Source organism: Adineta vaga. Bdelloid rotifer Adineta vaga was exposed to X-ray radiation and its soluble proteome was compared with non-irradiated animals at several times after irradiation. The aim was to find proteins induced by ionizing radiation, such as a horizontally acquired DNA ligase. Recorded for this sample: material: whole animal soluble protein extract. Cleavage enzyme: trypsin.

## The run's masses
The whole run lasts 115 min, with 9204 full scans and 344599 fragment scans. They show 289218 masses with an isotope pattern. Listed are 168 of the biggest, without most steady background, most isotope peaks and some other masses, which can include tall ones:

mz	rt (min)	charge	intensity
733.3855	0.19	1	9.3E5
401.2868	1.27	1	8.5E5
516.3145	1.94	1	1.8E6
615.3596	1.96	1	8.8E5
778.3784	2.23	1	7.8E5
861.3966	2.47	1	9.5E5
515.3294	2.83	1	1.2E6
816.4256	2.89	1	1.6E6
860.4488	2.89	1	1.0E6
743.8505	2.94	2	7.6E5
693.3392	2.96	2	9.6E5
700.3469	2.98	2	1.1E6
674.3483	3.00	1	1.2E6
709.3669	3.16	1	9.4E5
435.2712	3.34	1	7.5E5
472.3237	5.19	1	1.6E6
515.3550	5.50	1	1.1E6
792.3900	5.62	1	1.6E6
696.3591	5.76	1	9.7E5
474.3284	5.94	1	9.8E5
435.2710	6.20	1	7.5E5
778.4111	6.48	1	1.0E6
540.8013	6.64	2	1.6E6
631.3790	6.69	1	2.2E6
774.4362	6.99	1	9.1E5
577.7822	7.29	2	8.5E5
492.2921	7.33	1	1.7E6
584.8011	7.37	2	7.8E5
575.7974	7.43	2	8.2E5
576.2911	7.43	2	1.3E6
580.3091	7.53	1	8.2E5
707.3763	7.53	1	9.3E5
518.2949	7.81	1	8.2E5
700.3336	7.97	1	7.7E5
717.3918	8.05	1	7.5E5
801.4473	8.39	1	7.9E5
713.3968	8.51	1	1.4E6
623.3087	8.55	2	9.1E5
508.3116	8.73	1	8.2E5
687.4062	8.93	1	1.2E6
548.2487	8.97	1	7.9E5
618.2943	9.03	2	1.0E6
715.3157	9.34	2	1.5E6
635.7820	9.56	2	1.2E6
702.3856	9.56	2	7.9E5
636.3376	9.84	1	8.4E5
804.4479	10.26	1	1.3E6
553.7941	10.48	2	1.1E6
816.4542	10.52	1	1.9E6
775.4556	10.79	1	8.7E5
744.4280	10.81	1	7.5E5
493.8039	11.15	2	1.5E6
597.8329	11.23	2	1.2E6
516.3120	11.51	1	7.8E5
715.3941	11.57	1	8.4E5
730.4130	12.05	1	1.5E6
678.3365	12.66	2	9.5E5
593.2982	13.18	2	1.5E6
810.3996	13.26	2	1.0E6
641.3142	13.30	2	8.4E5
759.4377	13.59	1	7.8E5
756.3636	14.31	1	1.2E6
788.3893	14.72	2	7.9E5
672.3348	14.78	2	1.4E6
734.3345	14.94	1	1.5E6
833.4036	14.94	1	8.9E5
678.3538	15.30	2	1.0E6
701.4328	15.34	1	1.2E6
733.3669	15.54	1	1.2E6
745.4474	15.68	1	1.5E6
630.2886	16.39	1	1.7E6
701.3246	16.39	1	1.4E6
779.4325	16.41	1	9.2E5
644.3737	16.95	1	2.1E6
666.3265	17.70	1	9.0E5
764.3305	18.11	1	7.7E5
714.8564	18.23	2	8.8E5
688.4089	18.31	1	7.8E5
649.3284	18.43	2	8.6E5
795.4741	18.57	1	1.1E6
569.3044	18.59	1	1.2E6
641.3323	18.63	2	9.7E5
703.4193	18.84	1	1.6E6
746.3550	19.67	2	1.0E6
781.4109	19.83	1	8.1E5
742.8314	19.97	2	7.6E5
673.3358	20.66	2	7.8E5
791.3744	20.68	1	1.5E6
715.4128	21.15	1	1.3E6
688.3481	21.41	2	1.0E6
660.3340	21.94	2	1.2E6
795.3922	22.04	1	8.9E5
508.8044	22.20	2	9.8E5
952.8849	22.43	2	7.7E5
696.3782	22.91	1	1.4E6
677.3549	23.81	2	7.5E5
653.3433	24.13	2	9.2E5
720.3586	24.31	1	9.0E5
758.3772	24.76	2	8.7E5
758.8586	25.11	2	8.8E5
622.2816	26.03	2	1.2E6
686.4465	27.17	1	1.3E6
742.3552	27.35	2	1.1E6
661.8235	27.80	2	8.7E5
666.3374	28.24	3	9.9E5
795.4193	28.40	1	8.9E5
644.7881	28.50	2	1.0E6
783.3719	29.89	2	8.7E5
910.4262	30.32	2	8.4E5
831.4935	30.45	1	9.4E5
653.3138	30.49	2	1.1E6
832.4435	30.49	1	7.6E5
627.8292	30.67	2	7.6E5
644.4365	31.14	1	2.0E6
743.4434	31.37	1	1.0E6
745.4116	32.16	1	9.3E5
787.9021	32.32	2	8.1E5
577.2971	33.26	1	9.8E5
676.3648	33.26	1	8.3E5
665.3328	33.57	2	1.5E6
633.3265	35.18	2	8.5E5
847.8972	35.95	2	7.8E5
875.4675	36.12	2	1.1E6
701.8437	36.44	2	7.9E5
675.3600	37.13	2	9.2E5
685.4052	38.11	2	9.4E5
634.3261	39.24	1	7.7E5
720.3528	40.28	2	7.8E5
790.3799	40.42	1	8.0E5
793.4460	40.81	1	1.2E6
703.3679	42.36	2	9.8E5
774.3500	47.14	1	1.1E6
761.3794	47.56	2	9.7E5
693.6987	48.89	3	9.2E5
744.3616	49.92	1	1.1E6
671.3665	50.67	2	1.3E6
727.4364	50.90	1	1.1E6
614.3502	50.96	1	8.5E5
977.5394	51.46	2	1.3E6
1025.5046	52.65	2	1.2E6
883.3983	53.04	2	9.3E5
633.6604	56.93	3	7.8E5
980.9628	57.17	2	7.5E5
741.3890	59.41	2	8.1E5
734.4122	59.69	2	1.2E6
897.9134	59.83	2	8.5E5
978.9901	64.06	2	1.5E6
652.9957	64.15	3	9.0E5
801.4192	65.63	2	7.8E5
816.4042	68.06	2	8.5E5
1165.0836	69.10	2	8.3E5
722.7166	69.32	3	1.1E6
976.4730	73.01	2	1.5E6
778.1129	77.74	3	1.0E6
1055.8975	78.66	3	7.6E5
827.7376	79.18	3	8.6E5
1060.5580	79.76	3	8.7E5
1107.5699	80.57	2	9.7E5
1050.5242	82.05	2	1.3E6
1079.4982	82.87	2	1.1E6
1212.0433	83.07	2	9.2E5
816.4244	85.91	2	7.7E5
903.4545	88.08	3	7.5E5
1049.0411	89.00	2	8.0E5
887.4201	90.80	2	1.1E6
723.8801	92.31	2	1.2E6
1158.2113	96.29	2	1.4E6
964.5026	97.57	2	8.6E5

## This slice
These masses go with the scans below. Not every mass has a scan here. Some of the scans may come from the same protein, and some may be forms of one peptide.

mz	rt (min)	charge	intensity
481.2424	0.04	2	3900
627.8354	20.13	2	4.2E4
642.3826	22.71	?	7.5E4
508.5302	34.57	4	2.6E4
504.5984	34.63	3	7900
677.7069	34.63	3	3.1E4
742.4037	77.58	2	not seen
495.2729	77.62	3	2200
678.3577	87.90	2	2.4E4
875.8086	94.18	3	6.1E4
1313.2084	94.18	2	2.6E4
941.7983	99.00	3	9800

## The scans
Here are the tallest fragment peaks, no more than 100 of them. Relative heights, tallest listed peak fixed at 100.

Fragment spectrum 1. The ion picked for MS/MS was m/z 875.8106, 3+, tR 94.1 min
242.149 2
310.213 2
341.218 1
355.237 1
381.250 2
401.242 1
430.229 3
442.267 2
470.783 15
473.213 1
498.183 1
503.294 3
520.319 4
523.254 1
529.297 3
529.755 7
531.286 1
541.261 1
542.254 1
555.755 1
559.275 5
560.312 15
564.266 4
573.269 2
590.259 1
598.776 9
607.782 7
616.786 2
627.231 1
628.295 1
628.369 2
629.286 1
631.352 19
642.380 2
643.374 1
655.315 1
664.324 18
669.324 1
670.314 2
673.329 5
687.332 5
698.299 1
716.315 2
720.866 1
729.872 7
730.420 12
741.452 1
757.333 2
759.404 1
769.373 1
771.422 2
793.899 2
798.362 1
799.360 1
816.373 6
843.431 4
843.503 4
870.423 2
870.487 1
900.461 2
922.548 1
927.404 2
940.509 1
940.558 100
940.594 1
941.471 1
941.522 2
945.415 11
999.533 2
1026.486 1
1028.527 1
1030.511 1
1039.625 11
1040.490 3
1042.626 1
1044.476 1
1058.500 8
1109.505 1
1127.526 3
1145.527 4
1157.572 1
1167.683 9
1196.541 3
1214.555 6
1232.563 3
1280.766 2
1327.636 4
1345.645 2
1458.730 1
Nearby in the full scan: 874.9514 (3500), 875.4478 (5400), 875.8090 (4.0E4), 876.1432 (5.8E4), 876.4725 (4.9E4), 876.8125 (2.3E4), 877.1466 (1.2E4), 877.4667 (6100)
Peak identities:
* 503.294 = y4+
* 560.312 = y5+ +G
* 631.352 = y6+ +A
* 730.420 = y7+ +V
* 843.503 = y8+ +I
* 940.558 = y9+ +P
* 470.783 = y9++
* 1039.625 = y10+ +V
* 520.319 = y10++
* 1167.683 = y11+ +Q
* 1280.766 = y12+ +L
* 430.229 = b4+
* 559.275 = b5+ +E
* 687.332 = b6+ +Q
* 816.373 = b7+ +E
* 945.415 = b8+ +E
* 1058.500 = b9+ +L
* 1145.527 = b10+ +S
* 1232.563 = b11+ +S
* 1345.645 = b12+ +L
* 1458.730 = b13+ +L
* 922.548 = y9-H2O+
* 541.261 = b5-H2O+
* 669.324 = b6-H2O+
* 798.362 = b7-H2O+
* 927.404 = b8-H2O+
* 1040.490 = b9-H2O+
* 1127.526 = b10-H2O+
* 1214.555 = b11-H2O+
* 1327.636 = b12-H2O+
* 1030.511 = a9+
* 242.149 = internal IQ
* 310.213 = internal VPI
* 341.218 = internal LQV
* 355.237 = internal LLQ
* 381.250 = internal PIVA
* 401.242 = internal LSSL
* 442.267 = internal SLLQ
Possible peptides:
1. TSIQEQEELSSLLQVPIVAGTINR 99%
From: Eukaryotic translation initiation factor 6 (EIF6, A0A815IM56, Adineta steineri)

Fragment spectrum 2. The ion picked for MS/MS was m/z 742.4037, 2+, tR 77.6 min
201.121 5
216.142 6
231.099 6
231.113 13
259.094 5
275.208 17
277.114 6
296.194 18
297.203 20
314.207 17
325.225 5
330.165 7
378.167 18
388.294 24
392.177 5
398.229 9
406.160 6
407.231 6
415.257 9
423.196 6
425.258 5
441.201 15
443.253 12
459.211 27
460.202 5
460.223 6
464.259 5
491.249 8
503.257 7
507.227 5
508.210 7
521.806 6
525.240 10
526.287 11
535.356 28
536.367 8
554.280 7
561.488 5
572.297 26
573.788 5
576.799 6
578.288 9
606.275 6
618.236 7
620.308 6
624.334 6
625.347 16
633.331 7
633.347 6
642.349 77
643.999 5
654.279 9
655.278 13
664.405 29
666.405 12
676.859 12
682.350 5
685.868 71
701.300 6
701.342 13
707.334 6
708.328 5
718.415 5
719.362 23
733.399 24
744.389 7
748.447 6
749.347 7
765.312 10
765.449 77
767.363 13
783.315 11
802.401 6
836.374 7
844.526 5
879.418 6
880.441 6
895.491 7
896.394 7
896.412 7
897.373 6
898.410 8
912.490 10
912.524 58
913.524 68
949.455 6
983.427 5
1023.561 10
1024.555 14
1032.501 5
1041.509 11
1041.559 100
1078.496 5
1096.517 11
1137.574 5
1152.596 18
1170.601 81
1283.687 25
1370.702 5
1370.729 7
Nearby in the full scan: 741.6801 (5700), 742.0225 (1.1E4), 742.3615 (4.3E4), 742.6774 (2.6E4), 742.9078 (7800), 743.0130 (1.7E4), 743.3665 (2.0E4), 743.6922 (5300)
Peak identities:
* 275.208 = y2+ +KK
* 388.294 = y3+ +I
* 535.356 = y4+ +F
* 664.405 = y5+ +E
* 765.449 = y6+ +T
* 912.524 = y7+ +F
* 1041.559 = y8+ +E
* 1170.601 = y9+ +E
* 1283.687 = y10+ +L
* 642.349 = y10++
* 1370.729 = y11+ +S
* 685.868 = y11++
* 201.121 = b2+ +LS
* 314.207 = b3+ +L
* 443.253 = b4+ +E
* 572.297 = b5+ +E
* 719.362 = b6+ +F
* 949.455 = b8+ +TE
* 1096.517 = b9+ +F
* 895.491 = y7-NH3+
* 1023.561 = y8-H2O+
* 1024.555 = y8-NH3+
* 1152.596 = y9-H2O+
* 576.799 = y9-H2O++
* 633.347 = y10-H2O++
* 676.859 = y11-H2O++
* 296.194 = b3-H2O+
* 554.280 = b5-H2O+
* 701.342 = b6-H2O+
* 802.401 = b7-H2O+
* 1078.496 = b9-H2O+
* 415.257 = a4+
* 733.399 = precursor-H2O++
* 231.099 = internal TE
* 259.094 = internal EE
* 330.165 = internal SLE
* 378.167 = internal EFT
* 406.160 = internal EEF
* 459.211 = internal SLEE
* 491.249 = internal TEFI
Possible peptides:
1. LSLEEFTEFIKK 99%
From: EF-hand domain-containing protein (XAT740_LOCUS21203, A0A814T7U7, Adineta ricciae)

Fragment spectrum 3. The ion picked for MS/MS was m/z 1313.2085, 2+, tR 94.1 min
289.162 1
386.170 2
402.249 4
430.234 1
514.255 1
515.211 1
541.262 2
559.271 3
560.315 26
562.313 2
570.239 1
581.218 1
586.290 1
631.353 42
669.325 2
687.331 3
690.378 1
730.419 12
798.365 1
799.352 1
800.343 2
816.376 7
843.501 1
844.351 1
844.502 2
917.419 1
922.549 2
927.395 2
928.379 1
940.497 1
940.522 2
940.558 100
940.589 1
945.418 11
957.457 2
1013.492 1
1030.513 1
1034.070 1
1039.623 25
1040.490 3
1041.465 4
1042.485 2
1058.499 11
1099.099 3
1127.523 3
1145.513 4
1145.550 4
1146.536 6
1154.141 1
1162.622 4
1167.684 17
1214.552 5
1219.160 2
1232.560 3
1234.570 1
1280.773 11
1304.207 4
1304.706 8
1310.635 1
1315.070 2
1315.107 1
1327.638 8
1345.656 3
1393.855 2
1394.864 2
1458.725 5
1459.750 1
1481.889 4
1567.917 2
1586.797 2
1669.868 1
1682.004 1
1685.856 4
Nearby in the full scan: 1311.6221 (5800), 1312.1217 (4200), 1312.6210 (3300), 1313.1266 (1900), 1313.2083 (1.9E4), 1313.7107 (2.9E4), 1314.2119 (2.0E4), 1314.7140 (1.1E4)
Same neutral mass as scan 1, in a different charge state and at about the same time. Shared peaks include scan 1's y5+, y6+, y7+, y8+, y9+, y10+, y11+ and y12+.
Peak identities:
* 289.162 = y2+ +NR
* 402.249 = y3+ +I
* 560.315 = y5+ +GT
* 631.353 = y6+ +A
* 730.419 = y7+ +V
* 843.501 = y8+ +I
* 940.558 = y9+ +P
* 1039.623 = y10+ +V
* 1167.684 = y11+ +Q
* 1280.773 = y12+ +L
* 1393.855 = y13+ +L
* 1567.917 = y15+ +SS
* 1034.070 = y19++
* 1162.622 = y21++ +QE
* 1219.160 = y22++ +I
* 430.234 = b4+
* 559.271 = b5+ +E
* 687.331 = b6+ +Q
* 816.376 = b7+ +E
* 945.418 = b8+ +E
* 1058.499 = b9+ +L
* 1145.550 = b10+ +S
* 1232.560 = b11+ +S
* 1345.656 = b12+ +L
* 1458.725 = b13+ +L
* 1586.797 = b14+ +Q
* 1685.856 = b15+ +V
* 922.549 = y9-H2O+
* 541.262 = b5-H2O+
* 669.325 = b6-H2O+
* 798.365 = b7-H2O+
* 799.352 = b7-NH3+
* 927.395 = b8-H2O+
* 928.379 = b8-NH3+
* 1040.490 = b9-H2O+
* 1041.465 = b9-NH3+
* 1127.523 = b10-H2O+
* 1214.552 = b11-H2O+
* 1327.638 = b12-H2O+
* 917.419 = a8+
* 1304.207 = precursor-H2O++
* 1304.706 = precursor-NH3++
* 386.170 = internal QEQ
* 515.211 = internal QEQE
* 1394.864 = y13+ isotope
Possible peptides:
1. TSIQEQEELSSLLQVPIVAGTINR 99%
From: Eukaryotic translation initiation factor 6 (EIF6, A0A815IM56, Adineta steineri)

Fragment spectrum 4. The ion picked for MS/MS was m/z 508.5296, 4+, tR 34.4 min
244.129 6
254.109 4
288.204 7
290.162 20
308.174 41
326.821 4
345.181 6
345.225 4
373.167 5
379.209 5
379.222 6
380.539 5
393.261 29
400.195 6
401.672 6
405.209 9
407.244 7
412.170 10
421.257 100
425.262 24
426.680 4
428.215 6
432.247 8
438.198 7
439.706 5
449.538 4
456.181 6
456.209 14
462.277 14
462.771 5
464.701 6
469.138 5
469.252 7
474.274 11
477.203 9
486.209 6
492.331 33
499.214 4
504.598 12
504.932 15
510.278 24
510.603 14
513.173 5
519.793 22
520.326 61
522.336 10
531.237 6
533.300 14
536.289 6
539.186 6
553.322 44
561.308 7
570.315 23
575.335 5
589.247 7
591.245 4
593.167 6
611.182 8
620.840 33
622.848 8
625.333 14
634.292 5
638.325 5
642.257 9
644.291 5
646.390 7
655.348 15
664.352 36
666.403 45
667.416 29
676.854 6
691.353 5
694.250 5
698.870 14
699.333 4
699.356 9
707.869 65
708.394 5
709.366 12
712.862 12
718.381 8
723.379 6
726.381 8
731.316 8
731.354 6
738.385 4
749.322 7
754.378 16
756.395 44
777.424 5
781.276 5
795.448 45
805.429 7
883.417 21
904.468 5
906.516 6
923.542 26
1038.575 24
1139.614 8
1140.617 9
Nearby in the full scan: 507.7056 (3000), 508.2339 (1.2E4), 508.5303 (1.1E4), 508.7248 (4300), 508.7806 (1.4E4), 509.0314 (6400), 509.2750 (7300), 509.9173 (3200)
Peak identities:
* 288.204 = y2+ +IR
* 425.262 = y3+ +H
* 553.322 = y4+ +Q
* 666.403 = y5+ +L
* 795.448 = y6+ +E
* 923.542 = y7+ +K
* 462.277 = y7++
* 1038.575 = y8+ +D
* 519.793 = y8++
* 1139.614 = y9+ +T
* 570.315 = y9++
* 380.539 = y9+++
* 620.840 = y10++ +T
* 664.352 = y11++ +S
* 707.869 = y12++ +S
* 756.395 = y13++ +P
* 504.598 = y13+++
* 308.174 = b3+ +HGL
* 421.257 = b4+ +L
* 520.326 = b5+ +V
* 536.289 = b15+++
* 777.424 = y6-H2O+
* 906.516 = y7-NH3+
* 561.308 = y9-H2O++
* 655.348 = y11-H2O++
* 698.870 = y12-H2O++
* 699.356 = y12-NH3++
* 290.162 = b3-H2O+
* 393.261 = a4+
* 492.331 = a5+
* 244.129 = internal DK
* 345.181 = internal TDK
* 379.209 = internal LQH
* 589.247 = internal PSSTTD
* 504.932 = y13+++ isotope
* 1140.617 = y9+ isotope
Possible peptides:
1. HGLLVPSSTTDKELQHIR 99%
From: Eukaryotic translation initiation factor 6 (EIF6, A0A815IM56, Adineta steineri)

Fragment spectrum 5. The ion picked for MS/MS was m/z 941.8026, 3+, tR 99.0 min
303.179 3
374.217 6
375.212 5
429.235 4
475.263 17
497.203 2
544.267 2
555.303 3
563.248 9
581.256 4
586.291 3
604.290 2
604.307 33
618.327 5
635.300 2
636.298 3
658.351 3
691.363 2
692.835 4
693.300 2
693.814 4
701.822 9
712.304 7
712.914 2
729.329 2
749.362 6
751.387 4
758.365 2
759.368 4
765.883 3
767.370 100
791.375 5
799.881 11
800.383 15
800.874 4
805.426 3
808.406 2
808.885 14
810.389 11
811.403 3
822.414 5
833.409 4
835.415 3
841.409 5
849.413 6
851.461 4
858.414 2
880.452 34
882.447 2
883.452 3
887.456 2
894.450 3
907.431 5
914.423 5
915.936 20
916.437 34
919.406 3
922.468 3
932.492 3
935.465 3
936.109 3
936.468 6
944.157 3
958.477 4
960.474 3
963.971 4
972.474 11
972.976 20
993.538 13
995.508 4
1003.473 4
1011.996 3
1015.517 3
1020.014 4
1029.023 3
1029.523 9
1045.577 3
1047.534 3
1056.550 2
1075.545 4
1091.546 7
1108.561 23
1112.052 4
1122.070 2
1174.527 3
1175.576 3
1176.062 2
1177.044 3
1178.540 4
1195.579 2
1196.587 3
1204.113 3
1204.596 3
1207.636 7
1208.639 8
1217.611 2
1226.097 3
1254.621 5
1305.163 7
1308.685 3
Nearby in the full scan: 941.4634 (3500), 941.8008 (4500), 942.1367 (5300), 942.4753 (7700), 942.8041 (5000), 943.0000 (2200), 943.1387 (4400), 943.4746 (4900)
Peak identities:
* 303.179 = y2+ +QR
* 374.217 = y3+ +A
* 475.263 = y4+ +T
* 604.307 = y5+ +E
* 767.370 = y6+ +Y
* 880.452 = y7+ +I
* 993.538 = y8+ +L
* 1108.561 = y9+ +D
* 1207.636 = y10+ +V
* 1308.685 = y11+ +T
* 586.291 = y5-H2O+
* 749.362 = y6-H2O+
* 1091.546 = y9-NH3+
* 429.235 = internal LTVD
* 1208.639 = y10+ isotope
Possible peptides:
1. QQPTYMPNEILSLTVDLIYETAQR 90%
From: a variant or close relative of P-type domain-containing protein (QVE165_LOCUS29166, A0A815B1S1, Adineta steineri)

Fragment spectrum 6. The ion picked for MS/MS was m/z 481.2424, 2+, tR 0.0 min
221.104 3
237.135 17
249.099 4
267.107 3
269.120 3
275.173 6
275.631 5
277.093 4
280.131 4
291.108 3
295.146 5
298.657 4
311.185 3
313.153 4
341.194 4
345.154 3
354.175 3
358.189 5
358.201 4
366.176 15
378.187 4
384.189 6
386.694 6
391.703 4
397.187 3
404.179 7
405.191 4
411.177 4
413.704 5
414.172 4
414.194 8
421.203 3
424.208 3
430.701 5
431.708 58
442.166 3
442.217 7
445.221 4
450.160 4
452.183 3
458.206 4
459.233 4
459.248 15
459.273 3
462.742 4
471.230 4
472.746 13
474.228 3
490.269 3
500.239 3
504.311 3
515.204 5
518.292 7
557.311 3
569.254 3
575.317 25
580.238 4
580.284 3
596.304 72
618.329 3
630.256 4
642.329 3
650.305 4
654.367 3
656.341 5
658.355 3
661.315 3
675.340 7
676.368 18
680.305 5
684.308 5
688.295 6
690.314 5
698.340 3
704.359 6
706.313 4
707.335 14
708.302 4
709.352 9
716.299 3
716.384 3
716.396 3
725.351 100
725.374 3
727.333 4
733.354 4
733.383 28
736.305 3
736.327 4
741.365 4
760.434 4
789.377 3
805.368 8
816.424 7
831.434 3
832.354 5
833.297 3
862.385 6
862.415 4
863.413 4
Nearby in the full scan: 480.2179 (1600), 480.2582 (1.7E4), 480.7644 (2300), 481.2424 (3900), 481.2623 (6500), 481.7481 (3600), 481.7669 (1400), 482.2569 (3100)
Peak identities:
* 459.248 = y3+ +FHR
* 596.304 = y4+ +H
* 298.657 = y4++
* 725.351 = y5+ +E
* 862.415 = y6+ +H
* 431.708 = y6++
* 237.135 = b2+ +VH
* 366.176 = b3+ +E
* 650.305 = b5+ +HF
* 442.217 = y3-NH3+
* 707.335 = y5-H2O+
* 354.175 = y5-H2O++
* 863.413 = y6+ isotope
Possible peptides:
1. VHEHFHR 90%
From: EF-hand domain-containing protein (XAT740_LOCUS21203, A0A814T7U7, Adineta ricciae)

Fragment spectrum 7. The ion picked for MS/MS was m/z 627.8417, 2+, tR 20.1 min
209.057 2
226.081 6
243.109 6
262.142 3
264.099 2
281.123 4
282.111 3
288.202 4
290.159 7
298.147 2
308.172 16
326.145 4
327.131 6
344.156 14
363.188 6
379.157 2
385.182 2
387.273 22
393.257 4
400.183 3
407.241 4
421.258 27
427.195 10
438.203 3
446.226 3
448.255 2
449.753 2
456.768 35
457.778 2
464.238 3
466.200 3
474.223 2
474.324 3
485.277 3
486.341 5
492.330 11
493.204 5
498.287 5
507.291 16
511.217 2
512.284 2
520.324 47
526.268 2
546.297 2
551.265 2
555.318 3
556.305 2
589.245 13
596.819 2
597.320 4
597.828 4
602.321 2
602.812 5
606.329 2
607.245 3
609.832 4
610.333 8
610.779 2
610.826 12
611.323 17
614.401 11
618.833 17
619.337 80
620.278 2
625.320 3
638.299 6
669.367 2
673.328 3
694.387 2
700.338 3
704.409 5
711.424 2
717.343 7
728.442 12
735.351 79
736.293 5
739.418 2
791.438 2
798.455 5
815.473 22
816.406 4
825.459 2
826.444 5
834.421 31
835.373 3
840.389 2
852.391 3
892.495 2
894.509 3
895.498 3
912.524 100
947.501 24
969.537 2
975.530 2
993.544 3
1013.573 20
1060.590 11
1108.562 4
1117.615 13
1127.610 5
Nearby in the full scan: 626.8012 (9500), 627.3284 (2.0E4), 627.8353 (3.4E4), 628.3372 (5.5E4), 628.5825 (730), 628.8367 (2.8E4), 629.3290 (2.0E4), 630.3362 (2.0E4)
Against scan 4, this peptide measures about 776.42 Da lighter. Shared peaks include scan 4's b3+, b4+ and b5+. Moved by the same mass: scan 4's y9+ to 363.188 (y3+ here).
Peak identities:
* 262.142 = y2+ +DK
* 363.188 = y3+ +T
* 464.238 = y4+ +T
* 551.265 = y5+ +S
* 638.299 = y6+ +S
* 735.351 = y7+ +P
* 834.421 = y8+ +V
* 947.501 = y9+ +L
* 1060.590 = y10+ +L
* 1117.615 = y11+ +G
* 308.172 = b3+ +HGL
* 421.258 = b4+ +L
* 520.324 = b5+ +V
* 704.409 = b7+ +PS
* 791.438 = b8+ +S
* 892.495 = b9+ +T
* 993.544 = b10+ +T
* 1108.562 = b11+ +D
* 446.226 = y4-H2O+
* 620.278 = y6-H2O+
* 717.343 = y7-H2O+
* 816.406 = y8-H2O+
* 290.159 = b3-H2O+
* 975.530 = b10-H2O+
* 492.330 = a5+
* 618.833 = precursor-H2O++
* 619.337 = precursor-NH3++
* 474.223 = internal PSSTT
* 589.245 = internal PSSTTD
Possible peptides:
1. HGLLVPSSTTDK 99%
From: Eukaryotic translation initiation factor 6 (EIF6, A0A815IM56, Adineta steineri)

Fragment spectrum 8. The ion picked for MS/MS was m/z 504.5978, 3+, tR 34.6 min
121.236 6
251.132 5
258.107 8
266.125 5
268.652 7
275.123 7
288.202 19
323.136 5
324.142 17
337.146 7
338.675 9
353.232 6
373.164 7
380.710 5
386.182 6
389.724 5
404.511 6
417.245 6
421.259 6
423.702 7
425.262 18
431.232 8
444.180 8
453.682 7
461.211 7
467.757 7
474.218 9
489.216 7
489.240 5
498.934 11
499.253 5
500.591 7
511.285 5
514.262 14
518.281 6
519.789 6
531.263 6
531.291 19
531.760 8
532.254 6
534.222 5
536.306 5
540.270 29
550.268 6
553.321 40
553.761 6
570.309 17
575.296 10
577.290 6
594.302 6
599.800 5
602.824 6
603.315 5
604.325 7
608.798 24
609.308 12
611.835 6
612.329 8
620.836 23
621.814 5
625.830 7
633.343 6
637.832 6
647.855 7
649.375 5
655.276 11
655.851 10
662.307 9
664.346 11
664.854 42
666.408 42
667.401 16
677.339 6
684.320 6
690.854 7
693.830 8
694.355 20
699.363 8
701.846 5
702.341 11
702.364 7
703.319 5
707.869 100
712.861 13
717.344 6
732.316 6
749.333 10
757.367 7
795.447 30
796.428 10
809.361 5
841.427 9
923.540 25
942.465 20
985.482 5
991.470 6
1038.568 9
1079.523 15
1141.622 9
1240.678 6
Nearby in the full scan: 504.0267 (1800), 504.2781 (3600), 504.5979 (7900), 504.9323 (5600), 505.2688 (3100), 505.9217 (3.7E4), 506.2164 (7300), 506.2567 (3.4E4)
Compared with scan 4, the neutral mass is about 519.32 Da lighter. The peaks in common include that scan's y6+, y7+, y8+, y8++, y9++, y10++, y11++ and y12++.
Peak identities:
* 288.202 = y2+ +IR
* 425.262 = y3+ +H
* 553.321 = y4+ +Q
* 666.408 = y5+ +L
* 795.447 = y6+ +E
* 923.540 = y7+ +K
* 1038.568 = y8+ +D
* 519.789 = y8++
* 570.309 = y9++ +T
* 1240.678 = y10+ +T
* 620.836 = y10++
* 664.346 = y11++ +S
* 707.869 = y12++ +S
* 474.218 = b5+
* 717.344 = b7+ +DK
* 423.702 = b8++ +E
* 268.652 = y4-NH3++
* 649.375 = y5-NH3+
* 511.285 = y8-NH3++
* 611.835 = y10-H2O++
* 612.329 = y10-NH3++
* 655.851 = y11-NH3++
* 699.363 = y12-NH3++
Possible peptides:
1. PSSTTDKELQHIR 99%
From: Eukaryotic translation initiation factor 6 (EIF6, A0A815IM56, Adineta steineri)

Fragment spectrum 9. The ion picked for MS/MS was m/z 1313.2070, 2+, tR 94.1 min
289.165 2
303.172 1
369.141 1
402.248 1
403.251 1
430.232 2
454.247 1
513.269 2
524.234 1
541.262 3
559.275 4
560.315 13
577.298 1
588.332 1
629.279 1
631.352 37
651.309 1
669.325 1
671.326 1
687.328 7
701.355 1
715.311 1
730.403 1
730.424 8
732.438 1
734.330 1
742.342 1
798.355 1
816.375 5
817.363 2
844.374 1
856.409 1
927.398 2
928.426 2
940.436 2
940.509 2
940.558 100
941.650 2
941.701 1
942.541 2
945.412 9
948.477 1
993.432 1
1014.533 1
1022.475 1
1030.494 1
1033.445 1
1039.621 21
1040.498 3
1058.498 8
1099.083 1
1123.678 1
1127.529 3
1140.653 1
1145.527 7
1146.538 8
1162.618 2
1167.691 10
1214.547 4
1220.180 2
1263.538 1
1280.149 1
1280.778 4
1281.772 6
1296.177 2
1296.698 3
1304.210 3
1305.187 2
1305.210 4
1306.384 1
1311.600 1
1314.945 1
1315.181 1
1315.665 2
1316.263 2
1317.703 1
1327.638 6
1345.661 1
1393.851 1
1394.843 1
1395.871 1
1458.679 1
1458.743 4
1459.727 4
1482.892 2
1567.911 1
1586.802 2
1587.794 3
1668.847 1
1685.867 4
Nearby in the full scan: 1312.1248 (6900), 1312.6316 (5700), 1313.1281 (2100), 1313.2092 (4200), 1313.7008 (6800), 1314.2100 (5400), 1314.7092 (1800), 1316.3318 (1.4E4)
The same precursor as scan 3 and at about the same time. The peaks in common include that scan's y7+, y9+, y10+, y11+, y12+, y13+, y15+ and y21++.
Peak identities:
* 289.165 = y2+ +NR
* 402.248 = y3+ +I
* 560.315 = y5+ +GT
* 631.352 = y6+ +A
* 730.424 = y7+ +V
* 940.558 = y9+ +PI
* 1039.621 = y10+ +V
* 1167.691 = y11+ +Q
* 1280.778 = y12+ +L
* 1393.851 = y13+ +L
* 1567.911 = y15+ +SS
* 1162.618 = y21++
* 430.232 = b4+
* 559.275 = b5+ +E
* 687.328 = b6+ +Q
* 816.375 = b7+ +E
* 945.412 = b8+ +E
* 1058.498 = b9+ +L
* 1145.527 = b10+ +S
* 1345.661 = b12+ +SL
* 1458.743 = b13+ +L
* 1586.802 = b14+ +Q
* 1685.867 = b15+ +V
* 732.438 = y14-NH3++
* 541.262 = b5-H2O+
* 669.325 = b6-H2O+
* 798.355 = b7-H2O+
* 927.398 = b8-H2O+
* 1040.498 = b9-H2O+
* 1127.529 = b10-H2O+
* 1214.547 = b11-H2O+
* 1327.638 = b12-H2O+
* 1668.847 = b15-NH3+
* 1304.210 = precursor-H2O++
* 1146.538 = b10+ isotope
* 1281.772 = y12+ isotope
* 1394.843 = y13+ isotope
Possible peptides:
1. TSIQEQEELSSLLQVPIVAGTINR 99%
From: Eukaryotic translation initiation factor 6 (EIF6, A0A815IM56, Adineta steineri)

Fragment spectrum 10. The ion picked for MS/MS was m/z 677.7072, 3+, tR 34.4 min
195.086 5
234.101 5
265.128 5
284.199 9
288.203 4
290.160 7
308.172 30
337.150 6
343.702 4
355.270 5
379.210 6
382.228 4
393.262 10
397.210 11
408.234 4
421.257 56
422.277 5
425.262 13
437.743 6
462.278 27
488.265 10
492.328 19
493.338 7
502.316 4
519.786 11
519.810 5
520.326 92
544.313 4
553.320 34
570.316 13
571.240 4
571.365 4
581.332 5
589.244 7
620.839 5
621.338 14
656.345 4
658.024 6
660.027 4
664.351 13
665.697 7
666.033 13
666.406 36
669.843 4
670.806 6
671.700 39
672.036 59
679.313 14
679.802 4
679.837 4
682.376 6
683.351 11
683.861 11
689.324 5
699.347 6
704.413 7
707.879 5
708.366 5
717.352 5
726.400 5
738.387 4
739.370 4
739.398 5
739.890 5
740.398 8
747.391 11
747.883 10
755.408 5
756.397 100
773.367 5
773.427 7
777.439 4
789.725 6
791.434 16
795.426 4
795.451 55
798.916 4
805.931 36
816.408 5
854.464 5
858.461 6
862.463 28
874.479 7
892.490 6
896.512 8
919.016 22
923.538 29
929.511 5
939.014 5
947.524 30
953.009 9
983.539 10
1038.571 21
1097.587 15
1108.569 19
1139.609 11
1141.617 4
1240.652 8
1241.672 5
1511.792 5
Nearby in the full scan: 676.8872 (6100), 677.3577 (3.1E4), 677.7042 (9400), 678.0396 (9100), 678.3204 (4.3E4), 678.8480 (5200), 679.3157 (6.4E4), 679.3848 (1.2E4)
The same neutral mass as scan 4, in a different charge state and at about the same time. Recurring here: that scan's y8+, y8++, y9+, y9++, y10++, y11++, y12++ and y13++.
Peak identities:
* 288.203 = y2+ +IR
* 425.262 = y3+ +H
* 553.320 = y4+ +Q
* 666.406 = y5+ +L
* 795.451 = y6+ +E
* 923.538 = y7+ +K
* 462.278 = y7++
* 1038.571 = y8+ +D
* 519.786 = y8++
* 1139.609 = y9+ +T
* 570.316 = y9++
* 1240.652 = y10+ +T
* 620.839 = y10++
* 664.351 = y11++ +S
* 707.879 = y12++ +S
* 1511.792 = y13+ +P
* 756.397 = y13++
* 805.931 = y14++ +V
* 862.463 = y15++ +L
* 919.016 = y16++ +L
* 947.524 = y17++ +G
* 195.086 = b2+ +HG
* 308.172 = b3+ +L
* 421.257 = b4+ +L
* 520.326 = b5+ +V
* 704.413 = b7+ +PS
* 791.434 = b8+ +S
* 892.490 = b9+ +T
* 1108.569 = b11+ +TD
* 683.351 = b13++ +KE
* 739.890 = b14++ +L
* 408.234 = y3-NH3+
* 777.439 = y6-H2O+
* 699.347 = y12-NH3++
* 747.391 = y13-H2O++
* 747.883 = y13-NH3++
* 939.014 = y17-NH3++
* 290.160 = b3-H2O+
* 502.316 = b5-H2O+
* 343.702 = b7-H2O++
* 773.427 = b8-H2O+
* 874.479 = b9-H2O+
* 437.743 = b9-H2O++
* 488.265 = b10-H2O++
* 795.426 = b15-NH3++
* 393.262 = a4+
* 492.328 = a5+
* 671.700 = precursor-H2O+++
* 672.036 = precursor-NH3+++
* 284.199 = internal GLL
* 379.210 = internal LQH
* 589.244 = internal PSSTTD
* 740.398 = b14++ isotope
Possible peptides:
1. HGLLVPSSTTDKELQHIR 99%
From: Eukaryotic translation initiation factor 6 (EIF6, A0A815IM56, Adineta steineri)

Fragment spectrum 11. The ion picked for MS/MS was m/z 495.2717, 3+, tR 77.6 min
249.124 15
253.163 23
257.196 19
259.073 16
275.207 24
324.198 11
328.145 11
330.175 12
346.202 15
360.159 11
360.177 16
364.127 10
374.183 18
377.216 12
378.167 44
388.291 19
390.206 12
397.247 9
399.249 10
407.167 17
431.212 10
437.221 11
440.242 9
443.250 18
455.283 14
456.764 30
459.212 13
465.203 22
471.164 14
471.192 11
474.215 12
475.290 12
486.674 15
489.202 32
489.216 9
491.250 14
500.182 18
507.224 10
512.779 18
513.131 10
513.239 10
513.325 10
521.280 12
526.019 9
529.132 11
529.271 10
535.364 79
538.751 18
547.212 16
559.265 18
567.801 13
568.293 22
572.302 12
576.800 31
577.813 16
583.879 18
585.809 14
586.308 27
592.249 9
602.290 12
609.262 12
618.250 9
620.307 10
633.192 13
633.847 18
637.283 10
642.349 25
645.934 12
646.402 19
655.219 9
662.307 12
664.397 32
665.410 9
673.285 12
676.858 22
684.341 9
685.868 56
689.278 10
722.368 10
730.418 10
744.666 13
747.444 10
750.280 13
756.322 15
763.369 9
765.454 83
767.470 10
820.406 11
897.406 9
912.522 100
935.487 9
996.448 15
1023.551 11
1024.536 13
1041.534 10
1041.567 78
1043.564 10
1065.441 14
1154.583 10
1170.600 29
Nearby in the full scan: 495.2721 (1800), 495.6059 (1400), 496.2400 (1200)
Same neutral mass as scan 2, at another charge and at about the same time. Shared peaks include that scan's y4+, y5+, y6+, y7+, y8+, y9+, y10++ and y11++.
Peak identities:
* 275.207 = y2+ +KK
* 388.291 = y3+ +I
* 535.364 = y4+ +F
* 664.397 = y5+ +E
* 765.454 = y6+ +T
* 912.522 = y7+ +F
* 456.764 = y7++
* 1041.567 = y8+ +E
* 521.280 = y8++
* 1170.600 = y9+ +E
* 585.809 = y9++
* 642.349 = y10++ +L
* 685.868 = y11++ +S
* 443.250 = b4+
* 572.302 = b5+ +E
* 820.406 = b7+ +FT
* 257.196 = y2-H2O+
* 646.402 = y5-H2O+
* 747.444 = y6-H2O+
* 1023.551 = y8-H2O+
* 1024.536 = y8-NH3+
* 512.779 = y8-NH3++
* 576.800 = y9-H2O++
* 633.847 = y10-NH3++
* 676.858 = y11-H2O++
* 249.124 = internal FT
* 360.159 = internal EFT-H2O
* 378.167 = internal EFT
* 390.206 = internal EFI
* 459.212 = internal SLEE
* 491.250 = internal TEFI
Possible peptides:
1. LSLEEFTEFIKK 99%
From: EF-hand domain-containing protein (XAT740_LOCUS21203, A0A814T7U7, Adineta ricciae)

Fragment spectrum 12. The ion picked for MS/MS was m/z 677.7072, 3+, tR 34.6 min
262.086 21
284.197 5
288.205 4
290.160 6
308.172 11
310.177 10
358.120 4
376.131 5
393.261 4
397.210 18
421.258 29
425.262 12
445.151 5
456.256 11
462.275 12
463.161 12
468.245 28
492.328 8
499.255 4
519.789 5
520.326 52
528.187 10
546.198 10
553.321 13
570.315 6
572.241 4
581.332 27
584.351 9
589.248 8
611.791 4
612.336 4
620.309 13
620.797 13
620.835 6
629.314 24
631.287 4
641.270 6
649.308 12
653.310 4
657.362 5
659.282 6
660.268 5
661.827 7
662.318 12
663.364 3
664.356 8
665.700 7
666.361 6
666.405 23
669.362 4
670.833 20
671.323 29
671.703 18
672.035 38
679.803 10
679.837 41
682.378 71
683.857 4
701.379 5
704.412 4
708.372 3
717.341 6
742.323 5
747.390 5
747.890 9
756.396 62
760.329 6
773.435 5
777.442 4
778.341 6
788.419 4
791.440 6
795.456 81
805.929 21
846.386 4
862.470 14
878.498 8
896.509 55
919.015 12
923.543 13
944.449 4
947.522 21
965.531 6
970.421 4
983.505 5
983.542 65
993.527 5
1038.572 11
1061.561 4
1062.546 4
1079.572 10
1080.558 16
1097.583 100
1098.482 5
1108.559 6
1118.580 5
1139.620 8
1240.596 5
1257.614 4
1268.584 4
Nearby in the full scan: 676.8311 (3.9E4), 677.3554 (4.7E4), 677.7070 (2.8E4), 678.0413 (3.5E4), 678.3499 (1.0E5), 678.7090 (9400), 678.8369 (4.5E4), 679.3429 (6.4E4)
Same precursor as scan 10 and at about the same time. The peaks in common include that scan's y9++, y10++, y11++, y13++, y14++, y15++, y16++ and y17++.
Peak identities:
* 288.205 = y2+ +IR
* 425.262 = y3+ +H
* 553.321 = y4+ +Q
* 666.405 = y5+ +L
* 795.456 = y6+ +E
* 923.543 = y7+ +K
* 462.275 = y7++
* 1038.572 = y8+ +D
* 519.789 = y8++
* 1139.620 = y9+ +T
* 570.315 = y9++
* 620.835 = y10++ +T
* 664.356 = y11++ +S
* 756.396 = y13++ +PS
* 805.929 = y14++ +V
* 862.470 = y15++ +L
* 919.015 = y16++ +L
* 947.522 = y17++ +G
* 308.172 = b3+ +HGL
* 421.258 = b4+ +L
* 520.326 = b5+ +V
* 704.412 = b7+ +PS
* 791.440 = b8+ +S
* 993.527 = b10+ +TT
* 1108.559 = b11+ +D
* 777.442 = y6-H2O+
* 747.390 = y13-H2O++
* 747.890 = y13-NH3++
* 290.160 = b3-H2O+
* 773.435 = b8-H2O+
* 393.261 = a4+
* 492.328 = a5+
* 671.703 = precursor-H2O+++
* 672.035 = precursor-NH3+++
* 284.197 = internal GLL
* 589.248 = internal PSSTTD
Possible peptides:
1. HGLLVPSSTTDKELQHIR 99%
From: Eukaryotic translation initiation factor 6 (EIF6, A0A815IM56, Adineta steineri)

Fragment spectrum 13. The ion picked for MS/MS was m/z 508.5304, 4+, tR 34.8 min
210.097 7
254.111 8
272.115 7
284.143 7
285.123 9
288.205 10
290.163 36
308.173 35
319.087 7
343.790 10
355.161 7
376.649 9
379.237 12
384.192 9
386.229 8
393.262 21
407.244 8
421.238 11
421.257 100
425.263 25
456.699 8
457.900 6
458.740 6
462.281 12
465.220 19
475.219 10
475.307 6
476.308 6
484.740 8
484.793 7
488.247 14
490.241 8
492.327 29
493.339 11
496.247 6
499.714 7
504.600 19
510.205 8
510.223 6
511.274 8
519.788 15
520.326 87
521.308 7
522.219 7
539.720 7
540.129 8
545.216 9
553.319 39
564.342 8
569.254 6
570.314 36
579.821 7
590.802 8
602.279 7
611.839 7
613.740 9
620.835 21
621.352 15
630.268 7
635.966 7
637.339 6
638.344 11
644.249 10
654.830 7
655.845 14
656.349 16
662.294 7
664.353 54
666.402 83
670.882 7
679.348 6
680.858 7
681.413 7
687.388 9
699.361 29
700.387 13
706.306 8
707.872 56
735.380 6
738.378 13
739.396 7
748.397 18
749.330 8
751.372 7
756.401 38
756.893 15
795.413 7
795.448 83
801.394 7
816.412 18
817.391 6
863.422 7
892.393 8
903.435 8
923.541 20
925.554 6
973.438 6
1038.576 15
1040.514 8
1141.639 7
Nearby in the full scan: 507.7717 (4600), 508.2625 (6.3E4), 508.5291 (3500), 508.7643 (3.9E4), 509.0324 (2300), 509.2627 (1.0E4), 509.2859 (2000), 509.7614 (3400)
Same precursor as scan 4 and at about the same time. Recurring here: scan 4's y8+, y8++, y9++, y10++, y11++, y12++, y13++ and y13+++.
Peak identities:
* 288.205 = y2+ +IR
* 425.263 = y3+ +H
* 553.319 = y4+ +Q
* 666.402 = y5+ +L
* 795.448 = y6+ +E
* 923.541 = y7+ +K
* 462.281 = y7++
* 1038.576 = y8+ +D
* 519.788 = y8++
* 570.314 = y9++ +T
* 620.835 = y10++ +T
* 664.353 = y11++ +S
* 707.872 = y12++ +S
* 756.401 = y13++ +P
* 504.600 = y13+++
* 308.173 = b3+ +HGL
* 421.257 = b4+ +L
* 520.326 = b5+ +V
* 511.274 = y8-NH3++
* 611.839 = y10-H2O++
* 655.845 = y11-NH3++
* 699.361 = y12-NH3++
* 290.163 = b3-H2O+
* 795.413 = b15-NH3++
* 393.262 = a4+
* 492.327 = a5+
* 656.349 = y11-NH3++ isotope
Possible peptides:
1. HGLLVPSSTTDKELQHIR 99%
From: Eukaryotic translation initiation factor 6 (EIF6, A0A815IM56, Adineta steineri)

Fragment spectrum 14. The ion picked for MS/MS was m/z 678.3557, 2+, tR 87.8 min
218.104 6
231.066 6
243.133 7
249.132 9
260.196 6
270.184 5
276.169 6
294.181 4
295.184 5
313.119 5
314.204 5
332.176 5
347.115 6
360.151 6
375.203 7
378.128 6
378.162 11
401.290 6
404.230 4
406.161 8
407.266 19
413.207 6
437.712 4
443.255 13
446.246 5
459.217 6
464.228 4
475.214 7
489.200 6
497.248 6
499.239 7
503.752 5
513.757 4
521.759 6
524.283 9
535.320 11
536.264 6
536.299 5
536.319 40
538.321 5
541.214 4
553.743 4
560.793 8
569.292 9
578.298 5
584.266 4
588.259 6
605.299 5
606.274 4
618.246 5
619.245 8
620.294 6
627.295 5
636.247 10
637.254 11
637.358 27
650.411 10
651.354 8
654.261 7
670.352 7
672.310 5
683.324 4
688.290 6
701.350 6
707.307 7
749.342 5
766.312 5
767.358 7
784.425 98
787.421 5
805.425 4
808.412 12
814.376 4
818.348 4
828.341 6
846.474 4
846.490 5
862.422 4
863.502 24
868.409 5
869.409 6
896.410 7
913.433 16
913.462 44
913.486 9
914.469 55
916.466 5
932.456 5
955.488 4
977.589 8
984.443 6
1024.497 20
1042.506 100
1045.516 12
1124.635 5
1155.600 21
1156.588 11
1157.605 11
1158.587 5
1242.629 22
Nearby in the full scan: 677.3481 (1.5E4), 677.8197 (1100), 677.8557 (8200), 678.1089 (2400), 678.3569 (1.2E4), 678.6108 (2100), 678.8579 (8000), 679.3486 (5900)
Relative to scan 2, the neutral mass is about 128.10 Da lighter. Shared peaks include scan 2's b3+ and b4+. Moved by the same mass: scan 2's y3+ to 260.196 (y2+ here), y4+ to 407.266 (y3+ here), y5+ to 536.299 (y4+ here), y6+ to 637.358 (y5+ here), y7+ to 784.425 (y6+ here).
Peak identities:
* 260.196 = y2+ +IK
* 407.266 = y3+ +F
* 536.299 = y4+ +E
* 637.358 = y5+ +T
* 784.425 = y6+ +F
* 913.462 = y7+ +E
* 1042.506 = y8+ +E
* 521.759 = y8++
* 1155.600 = y9+ +L
* 578.298 = y9++
* 1242.629 = y10+ +S
* 314.204 = b3+ +LSL
* 443.255 = b4+ +E
* 1024.497 = y8-H2O+
* 569.292 = y9-H2O++
* 701.350 = b6-H2O+
* 406.161 = internal EEF
Possible peptides:
1. LSLEEFTEFIK 99%
From: EF-hand domain-containing protein (XAT740_LOCUS21203, A0A814T7U7, Adineta ricciae)

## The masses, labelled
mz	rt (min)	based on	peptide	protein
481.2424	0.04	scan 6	VHEHFHR	EF-hand domain-containing protein (A0A814T7U7)
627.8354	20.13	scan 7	HGLLVPSSTTDK	EIF6
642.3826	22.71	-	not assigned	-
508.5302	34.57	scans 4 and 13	HGLLVPSSTTDKELQHIR	EIF6
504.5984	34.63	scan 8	PSSTTDKELQHIR	EIF6
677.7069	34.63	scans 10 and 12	HGLLVPSSTTDKELQHIR	EIF6
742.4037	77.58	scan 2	LSLEEFTEFIKK	EF-hand domain-containing protein (A0A814T7U7)
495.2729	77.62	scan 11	LSLEEFTEFIKK	EF-hand domain-containing protein (A0A814T7U7)
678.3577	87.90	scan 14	LSLEEFTEFIK	EF-hand domain-containing protein (A0A814T7U7)
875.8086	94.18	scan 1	TSIQEQEELSSLLQVPIVAGTINR	EIF6
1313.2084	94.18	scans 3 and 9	TSIQEQEELSSLLQVPIVAGTINR	EIF6
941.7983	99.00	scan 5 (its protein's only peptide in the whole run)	QQPTYMPNEILSLTVDLIYETAQR	a variant or close relative of P-type domain-containing protein (A0A815B1S1) (rests on one peptide)

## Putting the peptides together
- Scans 1, 3, 4, 7, 8, 9, 10, 12 and 13: 4 peptides of Eukaryotic translation initiation factor 6 (EIF6, A0A815IM56, Adineta steineri). These scans cover residues 68-85 and 193-216 of its 280 residues.
- Scans 2, 6, 11 and 14: 3 peptides of EF-hand domain-containing protein (XAT740_LOCUS21203, A0A814T7U7, Adineta ricciae). These scans cover residues 9-15 and 133-144 of its 157 residues.